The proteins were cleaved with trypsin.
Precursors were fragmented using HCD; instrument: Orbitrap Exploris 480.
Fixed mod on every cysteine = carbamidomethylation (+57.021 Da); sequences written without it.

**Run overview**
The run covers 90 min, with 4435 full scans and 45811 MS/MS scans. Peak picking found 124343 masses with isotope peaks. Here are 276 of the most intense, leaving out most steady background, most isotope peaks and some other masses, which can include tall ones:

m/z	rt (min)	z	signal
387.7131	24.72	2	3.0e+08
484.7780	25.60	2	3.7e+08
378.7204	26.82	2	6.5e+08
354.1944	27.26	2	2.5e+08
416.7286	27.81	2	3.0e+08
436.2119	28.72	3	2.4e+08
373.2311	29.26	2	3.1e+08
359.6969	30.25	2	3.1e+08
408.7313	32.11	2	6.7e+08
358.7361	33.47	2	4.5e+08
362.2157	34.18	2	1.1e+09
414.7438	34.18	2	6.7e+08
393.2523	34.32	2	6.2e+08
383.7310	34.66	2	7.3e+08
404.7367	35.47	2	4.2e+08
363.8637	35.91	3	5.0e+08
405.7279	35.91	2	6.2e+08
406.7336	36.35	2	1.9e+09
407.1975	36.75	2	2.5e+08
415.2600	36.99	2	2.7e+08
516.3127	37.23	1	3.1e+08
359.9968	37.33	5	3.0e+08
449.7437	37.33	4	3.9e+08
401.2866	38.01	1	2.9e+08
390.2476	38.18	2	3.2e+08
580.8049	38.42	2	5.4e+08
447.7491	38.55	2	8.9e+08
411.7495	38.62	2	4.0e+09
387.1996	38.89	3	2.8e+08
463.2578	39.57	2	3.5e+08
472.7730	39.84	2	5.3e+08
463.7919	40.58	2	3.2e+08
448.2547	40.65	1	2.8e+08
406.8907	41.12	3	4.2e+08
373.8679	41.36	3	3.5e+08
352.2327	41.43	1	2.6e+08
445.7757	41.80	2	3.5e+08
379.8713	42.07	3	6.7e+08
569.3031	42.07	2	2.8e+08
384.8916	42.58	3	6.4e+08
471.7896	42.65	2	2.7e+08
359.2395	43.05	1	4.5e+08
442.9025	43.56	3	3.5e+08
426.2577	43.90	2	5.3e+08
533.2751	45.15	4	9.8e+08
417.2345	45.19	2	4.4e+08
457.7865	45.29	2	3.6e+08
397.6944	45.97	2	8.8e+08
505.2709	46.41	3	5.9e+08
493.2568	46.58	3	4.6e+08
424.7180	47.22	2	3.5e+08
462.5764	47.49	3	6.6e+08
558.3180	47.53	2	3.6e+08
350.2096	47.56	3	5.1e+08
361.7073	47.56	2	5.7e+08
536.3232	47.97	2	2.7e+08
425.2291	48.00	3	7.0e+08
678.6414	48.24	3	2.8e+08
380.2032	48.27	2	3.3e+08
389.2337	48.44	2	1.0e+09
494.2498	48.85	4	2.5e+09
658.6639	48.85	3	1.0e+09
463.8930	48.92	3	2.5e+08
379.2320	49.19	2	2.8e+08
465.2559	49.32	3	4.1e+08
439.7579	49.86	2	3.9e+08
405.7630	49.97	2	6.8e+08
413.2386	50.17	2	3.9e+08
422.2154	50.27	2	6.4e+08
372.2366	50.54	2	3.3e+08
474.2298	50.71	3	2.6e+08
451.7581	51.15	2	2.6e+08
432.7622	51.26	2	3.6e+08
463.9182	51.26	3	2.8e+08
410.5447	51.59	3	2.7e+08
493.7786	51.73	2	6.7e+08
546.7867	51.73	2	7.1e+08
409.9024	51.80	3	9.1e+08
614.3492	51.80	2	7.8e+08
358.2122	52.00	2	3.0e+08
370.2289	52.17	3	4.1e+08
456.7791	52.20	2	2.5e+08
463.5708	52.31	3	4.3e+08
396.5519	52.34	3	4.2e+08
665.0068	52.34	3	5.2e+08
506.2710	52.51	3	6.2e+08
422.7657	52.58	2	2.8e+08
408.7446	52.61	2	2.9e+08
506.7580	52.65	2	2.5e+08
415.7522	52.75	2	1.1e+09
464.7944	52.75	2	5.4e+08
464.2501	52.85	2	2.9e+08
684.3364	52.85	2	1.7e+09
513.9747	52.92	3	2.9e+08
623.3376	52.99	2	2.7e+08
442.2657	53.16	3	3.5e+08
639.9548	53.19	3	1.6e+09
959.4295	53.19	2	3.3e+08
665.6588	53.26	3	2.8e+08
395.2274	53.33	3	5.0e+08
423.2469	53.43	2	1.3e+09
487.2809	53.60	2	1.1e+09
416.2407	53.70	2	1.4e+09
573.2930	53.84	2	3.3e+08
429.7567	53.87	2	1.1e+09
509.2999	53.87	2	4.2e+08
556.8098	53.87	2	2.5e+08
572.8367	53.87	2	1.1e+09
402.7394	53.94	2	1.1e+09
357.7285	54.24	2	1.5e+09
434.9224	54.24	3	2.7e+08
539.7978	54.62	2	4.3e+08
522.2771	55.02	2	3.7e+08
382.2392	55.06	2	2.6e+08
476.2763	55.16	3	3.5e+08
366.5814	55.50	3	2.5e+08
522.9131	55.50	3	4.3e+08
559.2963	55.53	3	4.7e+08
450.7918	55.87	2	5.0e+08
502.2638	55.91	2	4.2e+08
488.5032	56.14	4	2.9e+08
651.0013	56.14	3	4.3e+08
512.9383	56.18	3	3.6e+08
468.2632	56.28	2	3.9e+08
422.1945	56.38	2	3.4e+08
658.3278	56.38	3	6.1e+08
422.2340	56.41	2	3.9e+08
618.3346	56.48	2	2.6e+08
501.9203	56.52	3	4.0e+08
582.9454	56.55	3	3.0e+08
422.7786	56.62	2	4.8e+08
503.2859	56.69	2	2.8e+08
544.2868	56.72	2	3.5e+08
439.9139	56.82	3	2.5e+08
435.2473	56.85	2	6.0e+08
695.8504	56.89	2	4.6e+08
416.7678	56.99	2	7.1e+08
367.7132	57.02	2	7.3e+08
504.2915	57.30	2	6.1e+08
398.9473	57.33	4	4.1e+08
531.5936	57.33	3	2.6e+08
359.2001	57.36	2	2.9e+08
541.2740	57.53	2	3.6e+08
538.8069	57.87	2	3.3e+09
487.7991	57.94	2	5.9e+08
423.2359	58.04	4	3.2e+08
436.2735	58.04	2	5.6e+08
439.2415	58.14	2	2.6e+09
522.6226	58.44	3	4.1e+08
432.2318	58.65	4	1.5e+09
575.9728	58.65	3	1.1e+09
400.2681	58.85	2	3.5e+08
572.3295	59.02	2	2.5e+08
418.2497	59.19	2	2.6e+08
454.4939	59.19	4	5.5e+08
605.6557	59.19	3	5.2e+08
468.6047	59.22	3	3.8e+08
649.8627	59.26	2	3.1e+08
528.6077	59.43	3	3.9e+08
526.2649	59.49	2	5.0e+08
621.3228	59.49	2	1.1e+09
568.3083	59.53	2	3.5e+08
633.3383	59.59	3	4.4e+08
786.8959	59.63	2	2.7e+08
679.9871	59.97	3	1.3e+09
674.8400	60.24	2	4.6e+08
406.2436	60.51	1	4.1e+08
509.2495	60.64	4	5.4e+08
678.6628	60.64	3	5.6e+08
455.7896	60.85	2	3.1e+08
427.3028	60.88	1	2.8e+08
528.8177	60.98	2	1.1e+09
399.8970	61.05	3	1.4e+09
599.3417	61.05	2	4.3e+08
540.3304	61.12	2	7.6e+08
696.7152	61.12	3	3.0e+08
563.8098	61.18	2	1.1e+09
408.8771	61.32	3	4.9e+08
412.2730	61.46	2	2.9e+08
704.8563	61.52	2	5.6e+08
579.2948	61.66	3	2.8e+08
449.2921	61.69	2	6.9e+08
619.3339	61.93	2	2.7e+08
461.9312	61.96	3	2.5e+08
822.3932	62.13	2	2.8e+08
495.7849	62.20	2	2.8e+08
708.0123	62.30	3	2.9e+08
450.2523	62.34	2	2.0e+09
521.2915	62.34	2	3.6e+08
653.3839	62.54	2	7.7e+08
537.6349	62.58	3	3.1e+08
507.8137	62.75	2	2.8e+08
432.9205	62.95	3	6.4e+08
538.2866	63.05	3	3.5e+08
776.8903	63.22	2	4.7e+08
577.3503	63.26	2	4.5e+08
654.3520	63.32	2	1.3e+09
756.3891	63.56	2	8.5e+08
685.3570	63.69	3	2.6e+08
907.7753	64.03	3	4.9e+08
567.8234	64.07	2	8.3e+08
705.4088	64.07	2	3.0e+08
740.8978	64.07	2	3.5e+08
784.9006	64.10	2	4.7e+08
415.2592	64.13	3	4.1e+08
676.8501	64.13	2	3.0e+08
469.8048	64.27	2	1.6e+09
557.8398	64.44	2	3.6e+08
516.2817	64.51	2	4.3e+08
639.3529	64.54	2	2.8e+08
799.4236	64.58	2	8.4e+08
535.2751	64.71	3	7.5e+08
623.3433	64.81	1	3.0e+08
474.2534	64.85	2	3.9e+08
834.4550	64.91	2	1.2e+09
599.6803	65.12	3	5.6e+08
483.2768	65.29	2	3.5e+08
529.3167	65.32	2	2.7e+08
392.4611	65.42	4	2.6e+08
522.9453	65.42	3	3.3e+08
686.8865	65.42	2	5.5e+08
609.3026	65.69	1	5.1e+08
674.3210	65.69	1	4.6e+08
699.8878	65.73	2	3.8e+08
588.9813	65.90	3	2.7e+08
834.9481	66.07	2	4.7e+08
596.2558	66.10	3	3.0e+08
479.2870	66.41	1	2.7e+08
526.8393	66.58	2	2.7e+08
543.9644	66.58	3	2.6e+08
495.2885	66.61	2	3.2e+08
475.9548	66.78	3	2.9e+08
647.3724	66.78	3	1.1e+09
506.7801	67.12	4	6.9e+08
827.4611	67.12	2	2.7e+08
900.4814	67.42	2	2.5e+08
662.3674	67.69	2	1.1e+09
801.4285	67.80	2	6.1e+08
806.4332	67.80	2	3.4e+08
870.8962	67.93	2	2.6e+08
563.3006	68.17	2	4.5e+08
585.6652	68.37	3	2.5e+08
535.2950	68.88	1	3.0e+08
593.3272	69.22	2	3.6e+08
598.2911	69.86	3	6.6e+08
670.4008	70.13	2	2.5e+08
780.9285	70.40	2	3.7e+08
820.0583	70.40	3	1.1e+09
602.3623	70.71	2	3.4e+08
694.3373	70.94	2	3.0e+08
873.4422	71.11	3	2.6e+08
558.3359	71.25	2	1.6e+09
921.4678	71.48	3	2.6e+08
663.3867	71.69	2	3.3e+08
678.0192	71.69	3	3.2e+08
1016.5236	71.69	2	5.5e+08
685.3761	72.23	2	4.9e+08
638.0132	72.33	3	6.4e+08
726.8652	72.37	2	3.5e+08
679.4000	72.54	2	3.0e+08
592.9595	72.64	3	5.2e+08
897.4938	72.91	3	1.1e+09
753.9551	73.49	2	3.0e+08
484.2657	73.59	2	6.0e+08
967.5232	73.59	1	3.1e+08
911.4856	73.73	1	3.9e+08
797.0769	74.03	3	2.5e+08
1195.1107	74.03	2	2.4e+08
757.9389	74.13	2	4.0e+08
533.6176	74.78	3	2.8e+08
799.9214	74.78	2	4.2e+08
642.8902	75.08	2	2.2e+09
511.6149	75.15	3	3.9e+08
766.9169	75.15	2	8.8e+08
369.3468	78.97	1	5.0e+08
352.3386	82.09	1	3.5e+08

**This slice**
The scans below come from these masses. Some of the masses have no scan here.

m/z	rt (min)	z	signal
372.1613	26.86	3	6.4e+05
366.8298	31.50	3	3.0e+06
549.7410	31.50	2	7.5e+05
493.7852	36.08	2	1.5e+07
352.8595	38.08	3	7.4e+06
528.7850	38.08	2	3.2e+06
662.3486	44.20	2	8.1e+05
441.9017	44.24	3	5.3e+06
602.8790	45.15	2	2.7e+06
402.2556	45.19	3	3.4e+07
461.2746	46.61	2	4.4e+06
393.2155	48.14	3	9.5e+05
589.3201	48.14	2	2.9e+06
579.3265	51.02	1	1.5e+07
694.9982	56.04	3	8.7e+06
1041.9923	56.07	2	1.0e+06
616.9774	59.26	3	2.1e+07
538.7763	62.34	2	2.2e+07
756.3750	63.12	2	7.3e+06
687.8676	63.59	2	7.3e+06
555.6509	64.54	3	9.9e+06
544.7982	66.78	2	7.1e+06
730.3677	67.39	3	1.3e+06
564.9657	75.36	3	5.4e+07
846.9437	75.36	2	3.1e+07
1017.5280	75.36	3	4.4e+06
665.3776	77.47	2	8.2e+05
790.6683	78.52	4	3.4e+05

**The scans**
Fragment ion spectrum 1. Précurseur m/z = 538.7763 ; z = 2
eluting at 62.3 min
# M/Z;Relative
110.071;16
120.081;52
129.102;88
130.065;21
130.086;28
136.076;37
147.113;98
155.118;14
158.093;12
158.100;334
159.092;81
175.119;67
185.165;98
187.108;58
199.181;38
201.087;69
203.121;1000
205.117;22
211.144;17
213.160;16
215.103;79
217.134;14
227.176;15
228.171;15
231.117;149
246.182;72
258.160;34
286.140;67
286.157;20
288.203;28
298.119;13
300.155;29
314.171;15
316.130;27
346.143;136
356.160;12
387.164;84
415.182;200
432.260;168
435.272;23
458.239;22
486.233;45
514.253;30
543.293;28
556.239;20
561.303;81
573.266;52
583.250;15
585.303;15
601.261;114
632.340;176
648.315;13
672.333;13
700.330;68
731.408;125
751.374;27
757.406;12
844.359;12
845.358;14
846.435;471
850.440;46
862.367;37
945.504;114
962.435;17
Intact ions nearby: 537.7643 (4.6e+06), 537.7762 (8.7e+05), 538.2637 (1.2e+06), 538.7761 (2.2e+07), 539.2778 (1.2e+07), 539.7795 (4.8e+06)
Likeliest peptide: MVDVAEWVK, probability 99%
Peaks accounted for: 129.102 y1-H2O | 130.086 y1-NH3 | 147.113 y1 | 159.092 Imm-W | 187.108 int VD-CO | 201.087 int AE | 203.121 a2 | 215.103 int VD | 228.171 y2-H2O | 231.117 b2 | 246.182 y2 | 258.160 int WV-CO | 286.140 int DVA | 286.157 int WV | 298.119 int EW-H2O | 300.155 int VAE | 314.171 int VDV | 316.130 int EW | 346.143 b3 | 387.164 int AEW | 415.182 int DVAE | 432.260 y3 | 486.233 int VAEW | 543.293 y4-H2O | 561.303 y4 | 632.340 y5 | 731.408 y6 | 846.435 y7 | 945.504 y8

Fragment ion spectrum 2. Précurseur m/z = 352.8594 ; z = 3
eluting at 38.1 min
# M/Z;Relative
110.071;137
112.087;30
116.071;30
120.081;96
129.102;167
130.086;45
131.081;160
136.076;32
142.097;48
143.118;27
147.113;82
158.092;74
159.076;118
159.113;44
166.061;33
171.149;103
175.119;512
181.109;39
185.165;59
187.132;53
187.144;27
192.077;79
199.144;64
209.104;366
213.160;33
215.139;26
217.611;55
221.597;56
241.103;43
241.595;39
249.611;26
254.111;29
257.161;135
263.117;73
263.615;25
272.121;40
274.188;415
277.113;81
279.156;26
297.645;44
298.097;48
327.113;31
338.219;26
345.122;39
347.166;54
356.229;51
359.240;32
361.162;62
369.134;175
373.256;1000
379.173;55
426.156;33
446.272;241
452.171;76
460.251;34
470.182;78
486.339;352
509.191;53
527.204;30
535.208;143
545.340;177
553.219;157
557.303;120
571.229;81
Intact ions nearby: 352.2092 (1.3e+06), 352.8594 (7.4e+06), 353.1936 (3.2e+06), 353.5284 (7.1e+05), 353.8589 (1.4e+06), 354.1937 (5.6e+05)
Likeliest peptide: AHCTTIVVR, probability 99%
Peaks accounted for: 110.071 Imm-H | 112.087 Imm-R-NH3 | 158.092 y1-NH3 | 171.149 int VV-CO | 175.119 y1 | 181.109 a2 | 185.165 int IV-CO | 187.132 y3++ | 187.144 int TI-CO | 199.144 int VV | 209.104 b2 | 213.160 int IV | 215.139 int TI | 257.161 y2-NH3 | 274.188 y2 | 277.113 b5-H2O++ | 298.097 int HC | 356.229 y3-NH3 | 369.134 b3 | 373.256 y3 | 452.171 b4-H2O | 470.182 b4 | 486.339 y4 | 553.219 b5-H2O | 571.229 b5

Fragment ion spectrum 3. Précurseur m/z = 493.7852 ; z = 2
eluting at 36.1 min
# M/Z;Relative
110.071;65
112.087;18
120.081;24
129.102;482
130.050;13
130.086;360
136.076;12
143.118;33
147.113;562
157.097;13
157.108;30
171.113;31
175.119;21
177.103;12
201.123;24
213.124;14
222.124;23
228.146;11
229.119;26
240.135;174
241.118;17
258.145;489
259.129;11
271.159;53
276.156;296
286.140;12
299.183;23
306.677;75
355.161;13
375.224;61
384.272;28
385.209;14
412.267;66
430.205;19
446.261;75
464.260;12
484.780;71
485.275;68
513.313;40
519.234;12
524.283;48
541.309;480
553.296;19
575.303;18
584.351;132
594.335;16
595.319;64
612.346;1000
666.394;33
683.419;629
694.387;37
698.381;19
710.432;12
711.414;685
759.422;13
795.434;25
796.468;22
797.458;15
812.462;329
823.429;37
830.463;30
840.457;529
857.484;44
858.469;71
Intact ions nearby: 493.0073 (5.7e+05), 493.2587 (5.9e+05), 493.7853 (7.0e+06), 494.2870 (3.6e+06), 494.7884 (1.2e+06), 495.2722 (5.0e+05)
Likeliest peptide: RAAIEAVEK, probability 99%
Peaks accounted for: 112.087 Imm-R-NH3 | 129.102 y1-H2O | 130.086 y1-NH3 | 143.118 int AV-CO | 147.113 y1 | 171.113 int AV | 201.123 int VE-CO | 228.146 b2 | 229.119 int VE | 258.145 y2-H2O | 259.129 y2-NH3 | 271.159 b5++ | 276.156 y2 | 299.183 b3 | 306.677 b6++ | 375.224 y3 | 384.272 a4 | 385.209 int AAIE | 412.267 b4 | 446.261 y4 | 484.780 precursor-H2O++ | 485.275 precursor-NH3++ | 513.313 a5 | 524.283 b5-NH3 | 541.309 b5 | 575.303 y5 | 584.351 a6 | 594.335 b6-H2O | 595.319 b6-NH3 | 612.346 b6 | 683.419 a7 | 694.387 b7-NH3 | 711.414 b7 | 759.422 y7 | 812.462 a8 | 823.429 b8-NH3 | 830.463 y8 | 840.457 b8

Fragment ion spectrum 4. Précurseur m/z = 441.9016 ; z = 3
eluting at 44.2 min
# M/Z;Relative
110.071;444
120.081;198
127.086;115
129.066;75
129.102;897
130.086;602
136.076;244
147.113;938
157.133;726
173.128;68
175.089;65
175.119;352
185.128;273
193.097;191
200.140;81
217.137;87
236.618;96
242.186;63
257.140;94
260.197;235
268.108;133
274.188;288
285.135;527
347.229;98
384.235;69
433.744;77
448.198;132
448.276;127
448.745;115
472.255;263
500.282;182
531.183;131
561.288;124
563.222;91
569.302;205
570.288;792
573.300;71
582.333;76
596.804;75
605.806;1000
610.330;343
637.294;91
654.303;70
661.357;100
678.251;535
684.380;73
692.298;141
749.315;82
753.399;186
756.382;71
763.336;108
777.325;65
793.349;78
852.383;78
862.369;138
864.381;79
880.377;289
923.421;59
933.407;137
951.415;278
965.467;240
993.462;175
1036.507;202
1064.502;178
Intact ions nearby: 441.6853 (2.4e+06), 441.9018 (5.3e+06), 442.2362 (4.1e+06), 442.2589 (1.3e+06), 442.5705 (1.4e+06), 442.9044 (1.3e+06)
Likeliest peptide: LAGADRYETSLK, probability 99%
Peaks accounted for: 129.102 y1-H2O | 130.086 y1-NH3 | 136.076 Imm-Y | 147.113 y1 | 157.133 a2 | 185.128 b2 | 242.186 y2-H2O | 260.197 y2 | 347.229 y3 | 448.276 y4 | 448.745 y7++ | 561.288 y10-H2O++ | 570.288 y10++ | 596.804 y11-H2O++ | 605.806 y11++ | 1036.507 a10 | 1064.502 b10

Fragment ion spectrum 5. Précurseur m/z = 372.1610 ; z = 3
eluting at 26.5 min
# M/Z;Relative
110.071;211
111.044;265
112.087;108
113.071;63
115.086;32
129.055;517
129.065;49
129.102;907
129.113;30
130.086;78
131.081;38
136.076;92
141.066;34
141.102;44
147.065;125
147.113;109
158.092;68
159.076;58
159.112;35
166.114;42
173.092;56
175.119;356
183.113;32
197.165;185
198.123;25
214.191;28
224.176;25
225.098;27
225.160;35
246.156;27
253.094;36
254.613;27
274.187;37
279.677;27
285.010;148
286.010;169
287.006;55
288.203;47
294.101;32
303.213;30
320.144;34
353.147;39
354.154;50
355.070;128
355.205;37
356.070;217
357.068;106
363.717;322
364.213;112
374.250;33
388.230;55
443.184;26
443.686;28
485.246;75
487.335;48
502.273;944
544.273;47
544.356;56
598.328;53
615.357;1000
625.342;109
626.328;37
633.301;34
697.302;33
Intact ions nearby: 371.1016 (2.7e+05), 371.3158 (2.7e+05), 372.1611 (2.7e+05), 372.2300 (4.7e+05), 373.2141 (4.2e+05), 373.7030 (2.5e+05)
Likeliest peptide: TGAGMM(+15.99)DCKK, probability 85%
Peaks accounted for: 129.102 y1-H2O | 130.086 y1-NH3 | 131.081 a2 | 141.066 b2-H2O | 147.113 y1 | 159.076 b2 | 443.184 y7++ | 443.686 y7++ iso1 | 633.301 y5-CH4SO | 697.302 y5

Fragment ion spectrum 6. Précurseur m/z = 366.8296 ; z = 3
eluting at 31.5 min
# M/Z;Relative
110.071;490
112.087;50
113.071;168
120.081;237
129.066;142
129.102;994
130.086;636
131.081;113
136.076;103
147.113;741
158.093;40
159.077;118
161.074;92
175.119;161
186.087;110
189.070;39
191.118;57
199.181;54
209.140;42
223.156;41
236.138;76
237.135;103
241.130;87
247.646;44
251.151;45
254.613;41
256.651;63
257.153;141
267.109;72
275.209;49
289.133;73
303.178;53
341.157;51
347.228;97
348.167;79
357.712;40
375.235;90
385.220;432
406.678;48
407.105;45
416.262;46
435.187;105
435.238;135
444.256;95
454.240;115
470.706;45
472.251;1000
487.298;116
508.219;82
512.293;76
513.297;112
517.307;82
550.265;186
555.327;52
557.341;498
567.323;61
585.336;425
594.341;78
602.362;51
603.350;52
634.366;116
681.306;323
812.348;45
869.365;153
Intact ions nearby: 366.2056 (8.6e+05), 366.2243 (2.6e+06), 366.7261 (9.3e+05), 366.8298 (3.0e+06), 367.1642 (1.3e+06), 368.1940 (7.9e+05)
Against scan 5, the neutral mass is about 15.99 Da lighter. Shared peaks include scan 5's b2 and y1. Shifted by that mass, divided by the ion's charge: that scan's y5 to 681.306, y7++ to 435.187.
Likeliest peptide: TGAGMMDCKK, probability 99%
Peaks accounted for: 129.102 y1-H2O | 130.086 y1-NH3 | 131.081 a2 | 147.113 y1 | 159.077 b2 | 186.087 int GAG | 275.209 y2 | 341.157 y5++ | 406.678 y6++ | 407.105 int MDC | 435.187 y7++ | 435.238 y3 | 470.706 y8++ | 550.265 y4 | 681.306 y5 | 812.348 y6 | 869.365 y7

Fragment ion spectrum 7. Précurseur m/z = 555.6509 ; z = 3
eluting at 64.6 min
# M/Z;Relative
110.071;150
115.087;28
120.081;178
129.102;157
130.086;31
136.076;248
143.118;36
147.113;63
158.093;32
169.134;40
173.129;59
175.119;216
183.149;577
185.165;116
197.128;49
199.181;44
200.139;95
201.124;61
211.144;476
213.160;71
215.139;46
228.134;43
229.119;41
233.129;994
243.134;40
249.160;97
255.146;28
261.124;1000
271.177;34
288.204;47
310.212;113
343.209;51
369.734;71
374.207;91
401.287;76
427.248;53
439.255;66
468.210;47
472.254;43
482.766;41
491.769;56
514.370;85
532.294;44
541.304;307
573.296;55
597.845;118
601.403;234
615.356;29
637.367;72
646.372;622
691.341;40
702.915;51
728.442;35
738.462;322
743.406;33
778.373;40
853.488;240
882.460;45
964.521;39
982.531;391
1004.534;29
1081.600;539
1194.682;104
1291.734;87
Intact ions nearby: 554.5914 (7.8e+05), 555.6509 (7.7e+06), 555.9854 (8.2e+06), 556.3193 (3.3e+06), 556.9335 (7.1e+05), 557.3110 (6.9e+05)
Likeliest peptide: PYIPIVEDHSIIIR, probability 99%
Peaks accounted for: 110.071 Imm-H | 136.076 Imm-Y | 158.093 y1-NH3 | 173.129 int SI-CO | 175.119 y1 | 183.149 int IP-CO | 185.165 int IV-CO | 201.124 int SI | 211.144 int IP | 213.160 int IV | 229.119 int VE | 233.129 a2 | 261.124 b2 | 271.177 y2-NH3 | 288.204 y2 | 310.212 int PIV | 369.734 y6++ | 374.207 b3 | 401.287 y3 | 427.248 y7++ | 439.255 int PIVE | 482.766 y8-H2O++ | 491.769 y8++ | 514.370 y4 | 532.294 y9-H2O++ | 541.304 y9++ | 597.845 y10++ | 601.403 y5 | 637.367 y11-H2O++ | 646.372 y11++ | 691.341 int PIVEDH | 702.915 y12++ | 738.462 y6 | 853.488 y7 | 964.521 y8-H2O | 982.531 y8 | 1081.600 y9 | 1194.682 y10 | 1291.734 y11

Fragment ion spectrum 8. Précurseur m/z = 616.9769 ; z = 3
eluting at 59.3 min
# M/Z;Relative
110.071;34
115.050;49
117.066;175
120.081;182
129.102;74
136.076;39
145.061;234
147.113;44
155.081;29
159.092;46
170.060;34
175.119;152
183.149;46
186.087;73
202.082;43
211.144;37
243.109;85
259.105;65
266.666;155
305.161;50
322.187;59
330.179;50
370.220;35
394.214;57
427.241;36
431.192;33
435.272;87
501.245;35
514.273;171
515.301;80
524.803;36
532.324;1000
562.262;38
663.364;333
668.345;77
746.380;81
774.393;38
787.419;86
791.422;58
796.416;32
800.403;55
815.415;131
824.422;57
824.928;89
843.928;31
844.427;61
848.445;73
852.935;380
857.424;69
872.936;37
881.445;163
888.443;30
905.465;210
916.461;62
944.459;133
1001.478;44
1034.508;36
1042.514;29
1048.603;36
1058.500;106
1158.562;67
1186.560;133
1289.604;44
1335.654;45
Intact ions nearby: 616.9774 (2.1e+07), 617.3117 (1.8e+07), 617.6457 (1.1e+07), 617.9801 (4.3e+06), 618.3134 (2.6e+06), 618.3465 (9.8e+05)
Likeliest peptide: SGGGVRPGFEGGQMPLFR, probability 99%
Peaks accounted for: 115.050 int GG | 117.066 a2 | 120.081 Imm-F | 145.061 b2 | 155.081 int PG | 175.119 y1 | 183.149 int PL-CO | 186.087 int GQ | 202.082 b3 | 211.144 int PL | 243.109 int GGQ | 259.105 b4 | 266.666 y4++ | 305.161 y2-NH3 | 322.187 y2 | 370.220 int GGVR | 431.192 int PGFE | 435.272 y3 | 501.245 b11++ | 514.273 b6 | 515.301 y4-NH3 | 532.324 y4 | 663.364 y5 | 668.345 b8 | 746.380 y13++ | 774.393 y6-NH3 | 787.419 a9 | 791.422 y6 | 815.415 b9 | 824.422 y15++ | 824.928 y15++ iso1 | 843.928 y16-H2O++ | 844.427 y16-NH3++ | 848.445 y7 | 852.935 y16++ | 872.936 y17-NH3++ | 881.445 y17++ | 888.443 y8-NH3 | 905.465 y8 | 916.461 a10 | 944.459 b10 | 1001.478 b11 | 1034.508 y9 | 1058.500 b12 | 1158.562 a13 | 1186.560 b13 | 1335.654 y12

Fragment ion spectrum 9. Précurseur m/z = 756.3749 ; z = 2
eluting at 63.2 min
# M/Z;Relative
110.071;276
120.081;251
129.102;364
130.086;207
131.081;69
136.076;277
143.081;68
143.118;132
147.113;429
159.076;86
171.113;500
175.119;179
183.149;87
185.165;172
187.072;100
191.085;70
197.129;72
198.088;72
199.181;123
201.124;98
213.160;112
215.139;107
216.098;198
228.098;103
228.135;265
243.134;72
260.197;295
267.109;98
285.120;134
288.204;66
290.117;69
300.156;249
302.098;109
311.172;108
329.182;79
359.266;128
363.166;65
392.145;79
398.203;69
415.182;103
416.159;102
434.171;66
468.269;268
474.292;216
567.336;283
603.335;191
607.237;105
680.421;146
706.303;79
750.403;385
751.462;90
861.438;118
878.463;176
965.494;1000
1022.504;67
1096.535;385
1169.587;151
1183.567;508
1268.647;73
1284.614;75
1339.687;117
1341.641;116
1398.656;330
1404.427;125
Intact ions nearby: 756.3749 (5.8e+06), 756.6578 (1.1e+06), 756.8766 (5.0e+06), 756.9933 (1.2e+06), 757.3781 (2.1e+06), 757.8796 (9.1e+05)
Likeliest peptide: IGGTSMSQFEDVLK, probability 99%
Peaks accounted for: 120.081 Imm-F | 129.102 y1-H2O | 130.086 y1-NH3 | 131.081 int GT-CO | 143.118 a2 | 147.113 y1 | 159.076 int GT | 171.113 b2 | 185.165 int VL-CO | 198.088 int SQ-H2O | 213.160 int VL | 216.098 int SQ | 228.135 b3 | 260.197 y2 | 311.172 b4-H2O | 329.182 b4 | 359.266 y3 | 363.166 int SQF | 392.145 int FED | 398.203 b5-H2O | 434.171 int SMSQ | 474.292 y4 | 603.335 y5 | 750.403 y6 | 861.438 y7-NH3 | 878.463 y7 | 965.494 y8 | 1096.535 y9 | 1183.567 y10 | 1284.614 y11 | 1341.641 y12 | 1398.656 y13
Another precursor seems to contribute: LGELNGELVAVGSDHEEALALK, charge 3, m/z 755.40; its peaks: 300.156 b3 | 1169.587 y11 | 1268.647 y12 | 1339.687 y13

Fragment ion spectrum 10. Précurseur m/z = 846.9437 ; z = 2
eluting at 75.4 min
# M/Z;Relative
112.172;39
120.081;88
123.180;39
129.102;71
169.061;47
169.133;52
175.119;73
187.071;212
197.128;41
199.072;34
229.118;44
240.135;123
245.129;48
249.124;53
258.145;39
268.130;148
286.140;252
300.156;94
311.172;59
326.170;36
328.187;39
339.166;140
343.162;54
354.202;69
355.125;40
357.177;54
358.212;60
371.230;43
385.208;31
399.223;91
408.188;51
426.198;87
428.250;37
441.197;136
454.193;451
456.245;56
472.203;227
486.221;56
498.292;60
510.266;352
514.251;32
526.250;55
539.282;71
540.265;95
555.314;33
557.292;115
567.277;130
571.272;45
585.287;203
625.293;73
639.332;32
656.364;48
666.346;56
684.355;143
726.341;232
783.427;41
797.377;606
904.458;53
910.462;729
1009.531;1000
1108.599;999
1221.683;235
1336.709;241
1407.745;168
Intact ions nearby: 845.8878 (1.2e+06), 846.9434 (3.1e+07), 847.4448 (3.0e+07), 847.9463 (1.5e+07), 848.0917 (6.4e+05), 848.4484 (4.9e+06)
Likeliest peptide: EGVADIVVIATDSFTR, probability 99%
Peaks accounted for: 120.081 Imm-F | 169.061 b2-H2O | 175.119 y1 | 187.071 b2 | 229.118 int DI | 249.124 int FT | 258.145 a3 | 268.130 b3-H2O | 286.140 b3 | 300.156 int ADI | 328.187 int DIV | 339.166 b4-H2O | 343.162 int GVAD | 357.177 b4 | 399.223 int VADI | 454.193 b5-H2O | 472.203 b5 | 510.266 y4 | 557.292 a6 | 567.277 b6-H2O | 585.287 b6 | 625.293 y5 | 656.364 a7 | 666.346 b7-H2O | 684.355 b7 | 726.341 y6 | 783.427 b8 | 797.377 y7 | 910.462 y8 | 1009.531 y9 | 1108.599 y10 | 1221.683 y11 | 1336.709 y12 | 1407.745 y13

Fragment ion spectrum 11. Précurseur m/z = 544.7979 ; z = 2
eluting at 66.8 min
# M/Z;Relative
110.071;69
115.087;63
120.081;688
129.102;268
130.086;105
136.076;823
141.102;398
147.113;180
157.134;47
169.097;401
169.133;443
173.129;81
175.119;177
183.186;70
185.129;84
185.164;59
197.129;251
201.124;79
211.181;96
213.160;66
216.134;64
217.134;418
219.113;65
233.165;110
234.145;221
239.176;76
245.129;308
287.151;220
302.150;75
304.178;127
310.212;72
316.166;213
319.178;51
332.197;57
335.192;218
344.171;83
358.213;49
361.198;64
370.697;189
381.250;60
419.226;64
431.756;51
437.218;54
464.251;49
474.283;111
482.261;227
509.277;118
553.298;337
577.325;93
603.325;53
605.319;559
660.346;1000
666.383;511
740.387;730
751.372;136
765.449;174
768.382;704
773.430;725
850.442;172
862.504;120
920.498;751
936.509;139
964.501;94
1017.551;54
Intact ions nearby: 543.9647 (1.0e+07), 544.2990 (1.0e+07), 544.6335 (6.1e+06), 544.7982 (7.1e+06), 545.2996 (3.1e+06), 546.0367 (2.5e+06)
Likeliest peptide: APFIGEIWR, probability 99%
Peaks accounted for: 120.081 Imm-F | 141.102 a2 | 169.097 b2 | 175.119 y1 | 316.166 b3 | 344.171 y2-NH3 | 358.213 int PFI | 361.198 y2 | 474.283 y3 | 509.277 y8++ | 603.325 y4 | 660.346 y5 | 773.430 y6 | 920.498 y7 | 1017.551 y8
Another precursor seems to contribute: FRPFGYPVIAFTSK, charge 3, m/z 543.97; its peaks: 147.113 y1 | 234.145 y2 | 304.178 b2 | 335.192 y3 | 482.261 y4 | 553.298 y5 | 605.319 b5 | 666.383 y6 | 765.449 y7 | 768.382 b6 | 862.504 y8 | 964.501 b8

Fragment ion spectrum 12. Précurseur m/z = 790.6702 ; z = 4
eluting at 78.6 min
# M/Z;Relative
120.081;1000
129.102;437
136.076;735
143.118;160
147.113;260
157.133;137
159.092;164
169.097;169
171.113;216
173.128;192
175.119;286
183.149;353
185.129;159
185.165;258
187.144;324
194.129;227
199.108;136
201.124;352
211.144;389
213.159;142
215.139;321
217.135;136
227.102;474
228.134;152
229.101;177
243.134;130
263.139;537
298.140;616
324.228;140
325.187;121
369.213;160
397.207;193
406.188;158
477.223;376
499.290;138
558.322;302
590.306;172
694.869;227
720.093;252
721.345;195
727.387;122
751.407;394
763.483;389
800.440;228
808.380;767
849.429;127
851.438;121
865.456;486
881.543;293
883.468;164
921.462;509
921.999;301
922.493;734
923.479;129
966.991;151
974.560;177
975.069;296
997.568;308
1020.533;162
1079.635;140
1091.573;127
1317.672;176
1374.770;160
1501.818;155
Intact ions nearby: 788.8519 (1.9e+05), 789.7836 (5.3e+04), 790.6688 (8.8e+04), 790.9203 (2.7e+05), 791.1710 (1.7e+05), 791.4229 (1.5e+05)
Likeliest peptide: ANGVNKGDRVTIYLPMIPEAVISMLACAR, probability 90%
Peaks accounted for: 136.076 Imm-Y | 175.119 y1 | 298.140 int PEA | 397.207 int PEAV | 406.188 y3 | 477.223 y4 | 590.306 y5 | 694.869 b13++ | 721.345 y6 | 751.407 b14++ | 808.380 y7 | 865.456 b16++ | 921.462 y8 | 921.999 b17++ | 1020.533 y9 | 1091.573 y10 | 1317.672 y12 | 1501.818 b14

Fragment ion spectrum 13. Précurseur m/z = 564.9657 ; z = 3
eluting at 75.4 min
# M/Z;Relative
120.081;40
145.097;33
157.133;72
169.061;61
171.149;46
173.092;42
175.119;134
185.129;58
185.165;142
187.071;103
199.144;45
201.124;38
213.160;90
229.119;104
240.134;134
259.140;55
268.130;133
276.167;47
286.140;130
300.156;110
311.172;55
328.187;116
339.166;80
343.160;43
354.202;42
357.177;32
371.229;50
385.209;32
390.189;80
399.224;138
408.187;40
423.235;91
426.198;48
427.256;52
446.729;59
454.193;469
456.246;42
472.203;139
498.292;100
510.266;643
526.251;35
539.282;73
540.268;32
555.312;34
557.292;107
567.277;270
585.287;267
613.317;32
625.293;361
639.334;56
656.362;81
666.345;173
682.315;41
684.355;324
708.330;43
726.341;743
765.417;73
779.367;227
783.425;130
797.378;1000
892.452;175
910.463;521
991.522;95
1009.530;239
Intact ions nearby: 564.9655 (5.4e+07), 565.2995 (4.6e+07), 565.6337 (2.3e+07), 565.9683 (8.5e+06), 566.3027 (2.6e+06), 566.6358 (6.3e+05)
The same neutral mass as scan 10, in a different charge state and at about the same time. Recurring here: that scan's b8, y1, y4, y5, y6, y7, y8 and y9.
Likeliest peptide: EGVADIVVIATDSFTR, probability 99%
Peaks accounted for: 120.081 Imm-F | 145.097 int AT-CO | 157.133 int IA-CO | 169.061 b2-H2O | 171.149 int VV-CO | 173.092 int AT | 175.119 y1 | 185.129 int IA | 185.165 int IV-CO | 187.071 b2 | 199.144 int VV | 201.124 int DI-CO | 213.160 int IV | 229.119 int DI | 259.140 y2-NH3 | 268.130 b3-H2O | 276.167 y2 | 286.140 b3 | 300.156 int ADI | 328.187 int DIV | 339.166 b4-H2O | 343.160 int GVAD | 357.177 b4 | 390.189 y7-H2O++ | 399.224 int VADI | 423.235 y3 | 427.256 int DIVV | 446.729 y8-H2O++ | 454.193 b5-H2O | 472.203 b5 | 510.266 y4 | 557.292 a6 | 567.277 b6-H2O | 585.287 b6 | 625.293 y5 | 656.362 a7 | 666.345 b7-H2O | 684.355 b7 | 708.330 y6-H2O | 726.341 y6 | 765.417 b8-H2O | 779.367 y7-H2O | 783.425 b8 | 797.378 y7 | 892.452 y8-H2O | 910.463 y8 | 991.522 y9-H2O | 1009.530 y9

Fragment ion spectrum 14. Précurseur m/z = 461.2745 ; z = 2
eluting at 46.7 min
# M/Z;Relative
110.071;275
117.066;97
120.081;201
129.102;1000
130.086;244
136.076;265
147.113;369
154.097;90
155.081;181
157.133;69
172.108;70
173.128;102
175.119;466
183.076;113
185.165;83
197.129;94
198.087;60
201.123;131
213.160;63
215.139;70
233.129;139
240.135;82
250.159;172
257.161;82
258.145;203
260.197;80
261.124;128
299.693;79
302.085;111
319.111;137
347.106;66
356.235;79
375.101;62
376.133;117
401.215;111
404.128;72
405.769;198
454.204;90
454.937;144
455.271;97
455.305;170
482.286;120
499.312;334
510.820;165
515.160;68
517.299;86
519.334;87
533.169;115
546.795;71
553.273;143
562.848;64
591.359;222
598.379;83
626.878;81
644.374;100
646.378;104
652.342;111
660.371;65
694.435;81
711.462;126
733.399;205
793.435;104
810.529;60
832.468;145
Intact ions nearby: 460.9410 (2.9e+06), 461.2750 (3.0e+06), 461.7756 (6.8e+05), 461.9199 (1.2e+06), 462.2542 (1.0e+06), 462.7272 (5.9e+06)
Likeliest peptide: KFLSGLEK, probability 90%
Peaks accounted for: 120.081 Imm-F | 129.102 y1-H2O | 130.086 y1-NH3 | 147.113 y1 | 258.145 y2-H2O | 646.378 y6 | 793.435 y7
Another precursor seems to contribute: QAGSQVVLVPARR, charge 3, m/z 460.94; its peaks: 175.119 y1 | 499.312 y4 | 598.379 y5 | 711.462 y6 | 810.529 y7

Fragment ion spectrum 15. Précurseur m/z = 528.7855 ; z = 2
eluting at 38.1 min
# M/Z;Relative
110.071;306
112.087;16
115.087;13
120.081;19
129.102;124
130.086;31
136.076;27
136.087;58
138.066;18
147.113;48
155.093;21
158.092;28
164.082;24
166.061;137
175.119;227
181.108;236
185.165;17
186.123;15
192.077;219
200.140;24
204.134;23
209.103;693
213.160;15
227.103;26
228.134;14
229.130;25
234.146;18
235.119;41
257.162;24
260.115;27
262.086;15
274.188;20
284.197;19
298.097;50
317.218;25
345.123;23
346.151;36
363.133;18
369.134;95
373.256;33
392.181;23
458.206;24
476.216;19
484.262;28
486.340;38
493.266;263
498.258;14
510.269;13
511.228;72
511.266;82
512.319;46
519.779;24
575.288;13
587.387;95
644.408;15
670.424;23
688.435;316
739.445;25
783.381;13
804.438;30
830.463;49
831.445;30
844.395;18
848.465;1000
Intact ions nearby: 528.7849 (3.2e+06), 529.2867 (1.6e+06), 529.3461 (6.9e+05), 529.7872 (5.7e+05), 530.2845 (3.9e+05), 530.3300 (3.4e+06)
Same neutral mass as scan 2, in a different charge state and at about the same time. The peaks in common include scan 2's b2, b3, y1, y2, y3 and y4.
Likeliest peptide: AHCTTIVVR, probability 99%
Peaks accounted for: 110.071 Imm-H | 112.087 Imm-R-NH3 | 158.092 y1-NH3 | 175.119 y1 | 181.108 a2 | 185.165 int IV-CO | 209.103 b2 | 213.160 int IV | 257.162 y2-NH3 | 262.086 int CT | 274.188 y2 | 298.097 int HC | 345.123 int CTT-H2O | 363.133 int CTT | 369.134 b3 | 373.256 y3 | 476.216 int CTTI | 484.262 y8-H2O++ | 486.340 y4 | 493.266 y8++ | 519.779 precursor-H2O++ | 587.387 y5 | 670.424 y6-H2O | 688.435 y6 | 783.381 b7 | 830.463 y7-H2O | 831.445 y7-NH3 | 848.465 y7

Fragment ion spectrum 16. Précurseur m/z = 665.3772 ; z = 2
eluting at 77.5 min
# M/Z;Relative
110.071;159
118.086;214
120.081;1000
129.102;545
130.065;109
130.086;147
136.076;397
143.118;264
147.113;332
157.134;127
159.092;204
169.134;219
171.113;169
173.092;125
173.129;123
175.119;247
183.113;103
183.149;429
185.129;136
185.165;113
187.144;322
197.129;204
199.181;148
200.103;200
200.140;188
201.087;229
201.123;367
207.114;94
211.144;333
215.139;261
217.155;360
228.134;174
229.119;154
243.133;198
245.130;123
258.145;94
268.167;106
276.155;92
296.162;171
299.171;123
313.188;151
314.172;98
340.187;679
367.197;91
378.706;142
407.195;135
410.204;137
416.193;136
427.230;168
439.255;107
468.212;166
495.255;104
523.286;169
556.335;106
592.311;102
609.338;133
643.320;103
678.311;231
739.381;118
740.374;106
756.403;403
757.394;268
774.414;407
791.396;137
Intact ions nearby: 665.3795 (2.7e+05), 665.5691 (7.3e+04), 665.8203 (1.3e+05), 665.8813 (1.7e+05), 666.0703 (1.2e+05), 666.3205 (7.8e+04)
Likeliest peptide: QALNLSFPIEVV, probability 99%
Peaks accounted for: 118.086 y1 | 120.081 Imm-F | 200.103 b2 | 217.155 y2 | 296.162 b3-NH3 | 299.171 int ALN | 313.188 b3 | 340.187 int PIE | 410.204 b4-NH3 | 427.230 b4 | 439.255 int PIEV | 523.286 b5-NH3 | 556.335 y5 | 609.338 b6-H2O | 756.403 b7-H2O | 757.394 b7-NH3 | 774.414 b7

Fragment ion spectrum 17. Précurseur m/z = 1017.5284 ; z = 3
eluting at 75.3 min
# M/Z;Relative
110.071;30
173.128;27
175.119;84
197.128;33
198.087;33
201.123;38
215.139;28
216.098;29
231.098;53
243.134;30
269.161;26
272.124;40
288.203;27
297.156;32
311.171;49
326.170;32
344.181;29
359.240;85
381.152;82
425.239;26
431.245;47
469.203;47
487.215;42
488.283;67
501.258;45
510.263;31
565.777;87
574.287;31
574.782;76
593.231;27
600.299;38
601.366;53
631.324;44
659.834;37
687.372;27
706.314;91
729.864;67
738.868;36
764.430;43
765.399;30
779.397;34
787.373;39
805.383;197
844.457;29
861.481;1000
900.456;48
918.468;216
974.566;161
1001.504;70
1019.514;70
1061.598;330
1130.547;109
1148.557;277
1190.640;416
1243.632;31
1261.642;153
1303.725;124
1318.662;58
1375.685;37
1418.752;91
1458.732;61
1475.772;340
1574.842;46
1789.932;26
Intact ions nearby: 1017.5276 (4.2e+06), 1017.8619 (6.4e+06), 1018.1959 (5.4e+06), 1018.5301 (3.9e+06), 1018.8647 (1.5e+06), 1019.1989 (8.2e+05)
Likeliest peptide: ENHPDIVITEIGGTVGDIESLPYLEAIR, probability 99%
Peaks accounted for: 110.071 Imm-H | 173.128 int TV-CO | 175.119 y1 | 197.128 int IT-H2O | 201.123 int TV | 215.139 int IT | 216.098 a2 | 231.098 int TE | 243.134 int EI | 272.124 int VGD | 288.203 y2 | 326.170 int PDI | 344.181 int ITE | 359.240 y3 | 381.152 b3 | 425.239 int PDIV | 431.245 y7++ | 488.283 y4 | 501.258 b9-H2O++ | 510.263 b9++ | 565.777 b10-H2O++ | 574.287 int PYLEA | 574.782 b10++ | 593.231 b5 | 601.366 y5 | 631.324 b11++ | 659.834 b12++ | 687.372 int PYLEAI | 706.314 b6 | 729.864 b14-H2O++ | 738.868 b14++ | 764.430 y6 | 779.397 b15-H2O++ | 787.373 b7-H2O | 805.383 b7 | 844.457 y7-NH3 | 861.481 y7 | 900.456 b8-H2O | 918.468 b8 | 974.566 y8 | 1001.504 b9-H2O | 1019.514 b9 | 1061.598 y9 | 1130.547 b10-H2O | 1148.557 b10 | 1190.640 y10 | 1243.632 b11-H2O | 1261.642 b11 | 1303.725 y11 | 1318.662 b12 | 1375.685 b13 | 1418.752 y12 | 1458.732 b14-H2O | 1475.772 y13 | 1574.842 y14 | 1789.932 y17

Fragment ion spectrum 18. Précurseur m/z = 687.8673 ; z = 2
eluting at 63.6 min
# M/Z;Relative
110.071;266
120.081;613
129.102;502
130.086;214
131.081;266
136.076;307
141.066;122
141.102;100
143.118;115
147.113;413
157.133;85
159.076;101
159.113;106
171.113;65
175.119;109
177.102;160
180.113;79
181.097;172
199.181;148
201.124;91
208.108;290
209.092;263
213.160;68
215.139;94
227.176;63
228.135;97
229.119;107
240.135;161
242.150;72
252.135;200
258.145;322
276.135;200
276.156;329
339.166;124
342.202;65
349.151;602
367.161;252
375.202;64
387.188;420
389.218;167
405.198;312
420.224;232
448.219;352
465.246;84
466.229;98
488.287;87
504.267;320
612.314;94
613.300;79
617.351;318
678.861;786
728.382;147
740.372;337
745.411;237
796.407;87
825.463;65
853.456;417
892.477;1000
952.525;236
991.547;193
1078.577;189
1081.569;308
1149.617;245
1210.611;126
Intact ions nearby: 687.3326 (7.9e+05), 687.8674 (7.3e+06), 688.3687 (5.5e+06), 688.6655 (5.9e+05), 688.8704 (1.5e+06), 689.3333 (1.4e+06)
Likeliest peptide: QPASVFQLVEEK, probability 99%
Peaks accounted for: 120.081 Imm-F | 129.102 y1-H2O | 130.086 y1-NH3 | 131.081 int AS-CO | 141.066 int AS-H2O | 147.113 y1 | 159.076 int AS | 201.124 int VE-CO | 208.108 b2-H2O | 209.092 b2-NH3 | 213.160 int LV | 229.119 int VE | 242.150 int QL | 258.145 y2-H2O | 276.135 int FQ | 276.156 y2 | 342.202 int LVE | 367.161 b4-NH3 | 375.202 int VFQ | 387.188 y3-H2O | 389.218 int FQL | 405.198 y3 | 465.246 b5-H2O | 466.229 b5-NH3 | 488.287 int VFQL | 504.267 y4 | 612.314 b6-H2O | 613.300 b6-NH3 | 617.351 y5 | 678.861 precursor-H2O++ | 728.382 y6-NH3 | 740.372 b7-H2O | 745.411 y6 | 853.456 b8-H2O | 892.477 y7 | 952.525 b9-H2O | 991.547 y8 | 1078.577 y9 | 1081.569 b10-H2O | 1149.617 y10 | 1210.611 b11-H2O

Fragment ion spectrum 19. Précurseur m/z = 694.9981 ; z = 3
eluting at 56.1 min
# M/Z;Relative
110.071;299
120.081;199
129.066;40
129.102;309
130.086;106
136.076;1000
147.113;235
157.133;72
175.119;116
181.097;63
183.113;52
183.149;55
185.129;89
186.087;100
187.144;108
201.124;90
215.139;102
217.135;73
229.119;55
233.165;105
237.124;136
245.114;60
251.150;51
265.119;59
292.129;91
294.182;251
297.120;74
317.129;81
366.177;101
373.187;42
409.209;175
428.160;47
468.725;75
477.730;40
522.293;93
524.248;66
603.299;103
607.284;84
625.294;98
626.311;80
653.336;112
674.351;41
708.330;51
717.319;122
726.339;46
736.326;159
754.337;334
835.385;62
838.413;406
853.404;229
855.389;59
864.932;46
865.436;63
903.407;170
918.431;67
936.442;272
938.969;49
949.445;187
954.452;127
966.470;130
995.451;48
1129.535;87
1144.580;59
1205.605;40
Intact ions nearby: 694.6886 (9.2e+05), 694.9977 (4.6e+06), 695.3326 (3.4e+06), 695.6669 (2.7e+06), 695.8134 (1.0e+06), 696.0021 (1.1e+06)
Likeliest peptide: EVHGTTEVTYQGQMIDFK, probability 99%
Peaks accounted for: 110.071 Imm-H | 120.081 Imm-F | 129.102 y1-H2O | 130.086 y1-NH3 | 136.076 Imm-Y | 147.113 y1 | 186.087 int QG | 201.124 a2 | 229.119 b2 | 237.124 int TY-CO | 265.119 int TY | 292.129 int YQ | 294.182 y2 | 317.129 int GQM | 366.177 b3 | 409.209 y3 | 468.725 b9-H2O++ | 477.730 b9++ | 522.293 y4 | 524.248 b5 | 607.284 b6-H2O | 625.294 b6 | 653.336 y5 | 726.339 a7 | 736.326 b7-H2O | 754.337 b7 | 838.413 y7 | 853.404 b8 | 936.442 b9-H2O | 949.445 y8-NH3 | 954.452 b9 | 966.470 y8 | 1129.535 y9

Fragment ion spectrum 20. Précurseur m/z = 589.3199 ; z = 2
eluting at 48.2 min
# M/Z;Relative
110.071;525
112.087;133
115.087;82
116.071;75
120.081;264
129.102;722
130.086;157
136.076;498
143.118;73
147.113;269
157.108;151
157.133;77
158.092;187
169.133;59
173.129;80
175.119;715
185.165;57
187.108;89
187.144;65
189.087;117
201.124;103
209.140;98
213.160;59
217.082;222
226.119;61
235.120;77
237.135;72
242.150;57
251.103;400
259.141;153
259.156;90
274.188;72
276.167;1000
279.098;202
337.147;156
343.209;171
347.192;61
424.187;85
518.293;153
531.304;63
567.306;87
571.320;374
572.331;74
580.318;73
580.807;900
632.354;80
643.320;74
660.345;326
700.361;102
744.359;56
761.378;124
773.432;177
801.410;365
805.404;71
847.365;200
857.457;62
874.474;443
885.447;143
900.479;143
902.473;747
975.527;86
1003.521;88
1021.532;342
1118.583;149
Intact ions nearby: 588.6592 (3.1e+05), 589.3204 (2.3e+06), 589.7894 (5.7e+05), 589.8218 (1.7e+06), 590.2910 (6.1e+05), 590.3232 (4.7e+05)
Likeliest peptide: RFINELETR, probability 99%
Peaks accounted for: 112.087 Imm-R-NH3 | 120.081 Imm-F | 157.108 y1-H2O | 158.092 y1-NH3 | 175.119 y1 | 259.141 y2-NH3 | 276.167 y2 | 518.293 y4 | 531.304 b4 | 580.318 precursor-H2O++ | 580.807 precursor-NH3++ | 632.354 a5 | 643.320 b5-NH3 | 660.345 b5 | 744.359 y6-NH3 | 761.378 y6 | 773.432 b6 | 874.474 a7 | 885.447 b7-NH3 | 902.473 b7 | 975.527 a8 | 1003.521 b8 | 1021.532 y8

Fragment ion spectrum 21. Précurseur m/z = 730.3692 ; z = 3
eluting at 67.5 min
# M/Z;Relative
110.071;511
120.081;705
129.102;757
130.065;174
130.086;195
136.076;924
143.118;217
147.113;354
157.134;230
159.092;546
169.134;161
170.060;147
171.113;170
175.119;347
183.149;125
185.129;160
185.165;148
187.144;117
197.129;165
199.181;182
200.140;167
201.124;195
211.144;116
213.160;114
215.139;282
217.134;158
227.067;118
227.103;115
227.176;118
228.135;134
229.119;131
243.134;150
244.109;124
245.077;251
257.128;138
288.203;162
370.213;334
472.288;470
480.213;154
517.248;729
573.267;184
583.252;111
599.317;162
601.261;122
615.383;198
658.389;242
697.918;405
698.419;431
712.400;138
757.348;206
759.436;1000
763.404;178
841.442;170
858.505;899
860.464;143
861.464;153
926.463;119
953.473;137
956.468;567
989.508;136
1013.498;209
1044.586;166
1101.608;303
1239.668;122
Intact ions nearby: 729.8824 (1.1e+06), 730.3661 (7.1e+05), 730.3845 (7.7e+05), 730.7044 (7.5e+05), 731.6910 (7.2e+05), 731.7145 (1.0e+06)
Likeliest peptide: AREIELEDPFENMGAQLVK, probability 90%
Peaks accounted for: 120.081 Imm-F | 129.102 y1-H2O | 130.086 y1-NH3 | 147.113 y1 | 599.317 b5 | 615.383 y6 | 712.400 b6 | 841.442 b7 | 860.464 y8 | 861.464 y8 iso1 | 956.468 b8 | 989.508 y9

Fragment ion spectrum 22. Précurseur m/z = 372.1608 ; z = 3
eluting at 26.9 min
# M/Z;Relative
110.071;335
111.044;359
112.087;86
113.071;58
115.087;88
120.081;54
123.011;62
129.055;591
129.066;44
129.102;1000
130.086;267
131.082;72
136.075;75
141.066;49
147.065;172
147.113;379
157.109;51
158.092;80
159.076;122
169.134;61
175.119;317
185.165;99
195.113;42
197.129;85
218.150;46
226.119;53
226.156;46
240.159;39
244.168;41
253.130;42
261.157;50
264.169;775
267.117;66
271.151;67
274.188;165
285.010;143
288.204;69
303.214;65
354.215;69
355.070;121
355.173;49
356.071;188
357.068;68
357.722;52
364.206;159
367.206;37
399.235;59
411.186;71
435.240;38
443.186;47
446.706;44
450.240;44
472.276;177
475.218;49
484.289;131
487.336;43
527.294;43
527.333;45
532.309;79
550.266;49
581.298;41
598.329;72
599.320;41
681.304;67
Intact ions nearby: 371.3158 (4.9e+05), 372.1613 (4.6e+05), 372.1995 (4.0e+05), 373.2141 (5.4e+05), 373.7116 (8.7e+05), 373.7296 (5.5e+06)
The same precursor as scan 5 and at about the same time. A modification may sit on another residue here, which would move the fragments between the two sites. Shared peaks include scan 5's b2, y1 and y7++.
Likeliest peptide: TGAGM(+15.99)MDCKK, probability 80%; or TGAGMM(+15.99)DCKK, probability 5%
Same sequence; the site is what is uncertain.
Peaks accounted for (first sequence): 129.102 y1-H2O | 130.086 y1-NH3 | 131.082 a2 | 141.066 b2-H2O | 147.113 y1 | 159.076 b2 | 411.186 y7-CH4SO++ | 435.240 y3 | 443.186 y7++ | 550.266 y4 | 681.304 y5

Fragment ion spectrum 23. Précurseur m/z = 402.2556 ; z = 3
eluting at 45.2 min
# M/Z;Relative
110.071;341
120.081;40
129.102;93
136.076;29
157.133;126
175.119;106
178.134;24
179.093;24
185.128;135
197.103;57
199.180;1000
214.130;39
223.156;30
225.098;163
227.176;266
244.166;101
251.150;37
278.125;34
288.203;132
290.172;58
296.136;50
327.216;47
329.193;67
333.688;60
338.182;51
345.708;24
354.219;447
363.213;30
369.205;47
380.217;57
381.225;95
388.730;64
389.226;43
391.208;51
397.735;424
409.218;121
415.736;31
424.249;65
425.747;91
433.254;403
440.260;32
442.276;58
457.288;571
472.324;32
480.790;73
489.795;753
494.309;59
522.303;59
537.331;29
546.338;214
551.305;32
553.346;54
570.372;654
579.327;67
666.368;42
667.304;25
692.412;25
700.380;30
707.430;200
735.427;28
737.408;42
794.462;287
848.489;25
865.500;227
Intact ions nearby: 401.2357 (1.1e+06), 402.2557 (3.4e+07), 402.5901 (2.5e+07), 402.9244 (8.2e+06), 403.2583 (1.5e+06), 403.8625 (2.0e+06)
Likeliest peptide: IILASHLGRPK, probability 99%
Peaks accounted for: 110.071 Imm-H | 129.102 y1-H2O | 157.133 int LA-CO | 185.128 int LA | 197.103 int SH-CO | 199.180 a2 | 214.130 int GR | 223.156 int HL-CO | 225.098 int SH | 227.176 b2 | 244.166 y2 | 251.150 int HL | 278.125 int ASH-H2O | 296.136 int ASH | 327.216 int LGR | 338.182 int SHL | 345.708 y6-NH3++ | 354.219 y6++ | 388.730 y7-H2O++ | 389.226 y7-NH3++ | 397.735 y7++ | 409.218 int LASH | 424.249 y8-H2O++ | 433.254 y8++ | 440.260 y4-NH3 | 457.288 y4 | 480.790 y9-H2O++ | 489.795 y9++ | 537.331 y10-H2O++ | 546.338 y10++ | 553.346 y5-NH3 | 570.372 y5 | 707.430 y6 | 794.462 y7 | 865.500 y8

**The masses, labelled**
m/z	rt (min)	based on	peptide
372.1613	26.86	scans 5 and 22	TGAGMM(+15.99)DCKK
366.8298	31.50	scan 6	TGAGMMDCKK
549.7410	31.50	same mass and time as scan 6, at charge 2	TGAGMMDCKK
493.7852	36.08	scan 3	RAAIEAVEK
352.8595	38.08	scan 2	AHCTTIVVR
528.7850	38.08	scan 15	AHCTTIVVR
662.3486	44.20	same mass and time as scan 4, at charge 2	LAGADRYETSLK
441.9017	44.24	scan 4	LAGADRYETSLK
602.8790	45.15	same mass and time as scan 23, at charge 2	IILASHLGRPK
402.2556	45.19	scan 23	IILASHLGRPK
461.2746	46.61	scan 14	KFLSGLEK
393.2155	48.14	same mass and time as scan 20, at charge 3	RFINELETR
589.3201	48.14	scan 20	RFINELETR
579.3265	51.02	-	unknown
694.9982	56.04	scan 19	EVHGTTEVTYQGQMIDFK
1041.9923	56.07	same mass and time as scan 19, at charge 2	EVHGTTEVTYQGQMIDFK
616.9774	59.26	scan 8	SGGGVRPGFEGGQMPLFR
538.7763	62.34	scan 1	MVDVAEWVK
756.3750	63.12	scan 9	IGGTSMSQFEDVLK
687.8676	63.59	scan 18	QPASVFQLVEEK
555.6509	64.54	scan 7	PYIPIVEDHSIIIR
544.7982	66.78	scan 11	APFIGEIWR
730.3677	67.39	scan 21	AREIELEDPFENMGAQLVK
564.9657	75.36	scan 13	EGVADIVVIATDSFTR
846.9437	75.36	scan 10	EGVADIVVIATDSFTR
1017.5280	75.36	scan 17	ENHPDIVITEIGGTVGDIESLPYLEAIR
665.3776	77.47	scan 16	QALNLSFPIEVV
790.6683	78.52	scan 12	ANGVNKGDRVTIYLPMIPEAVISMLACAR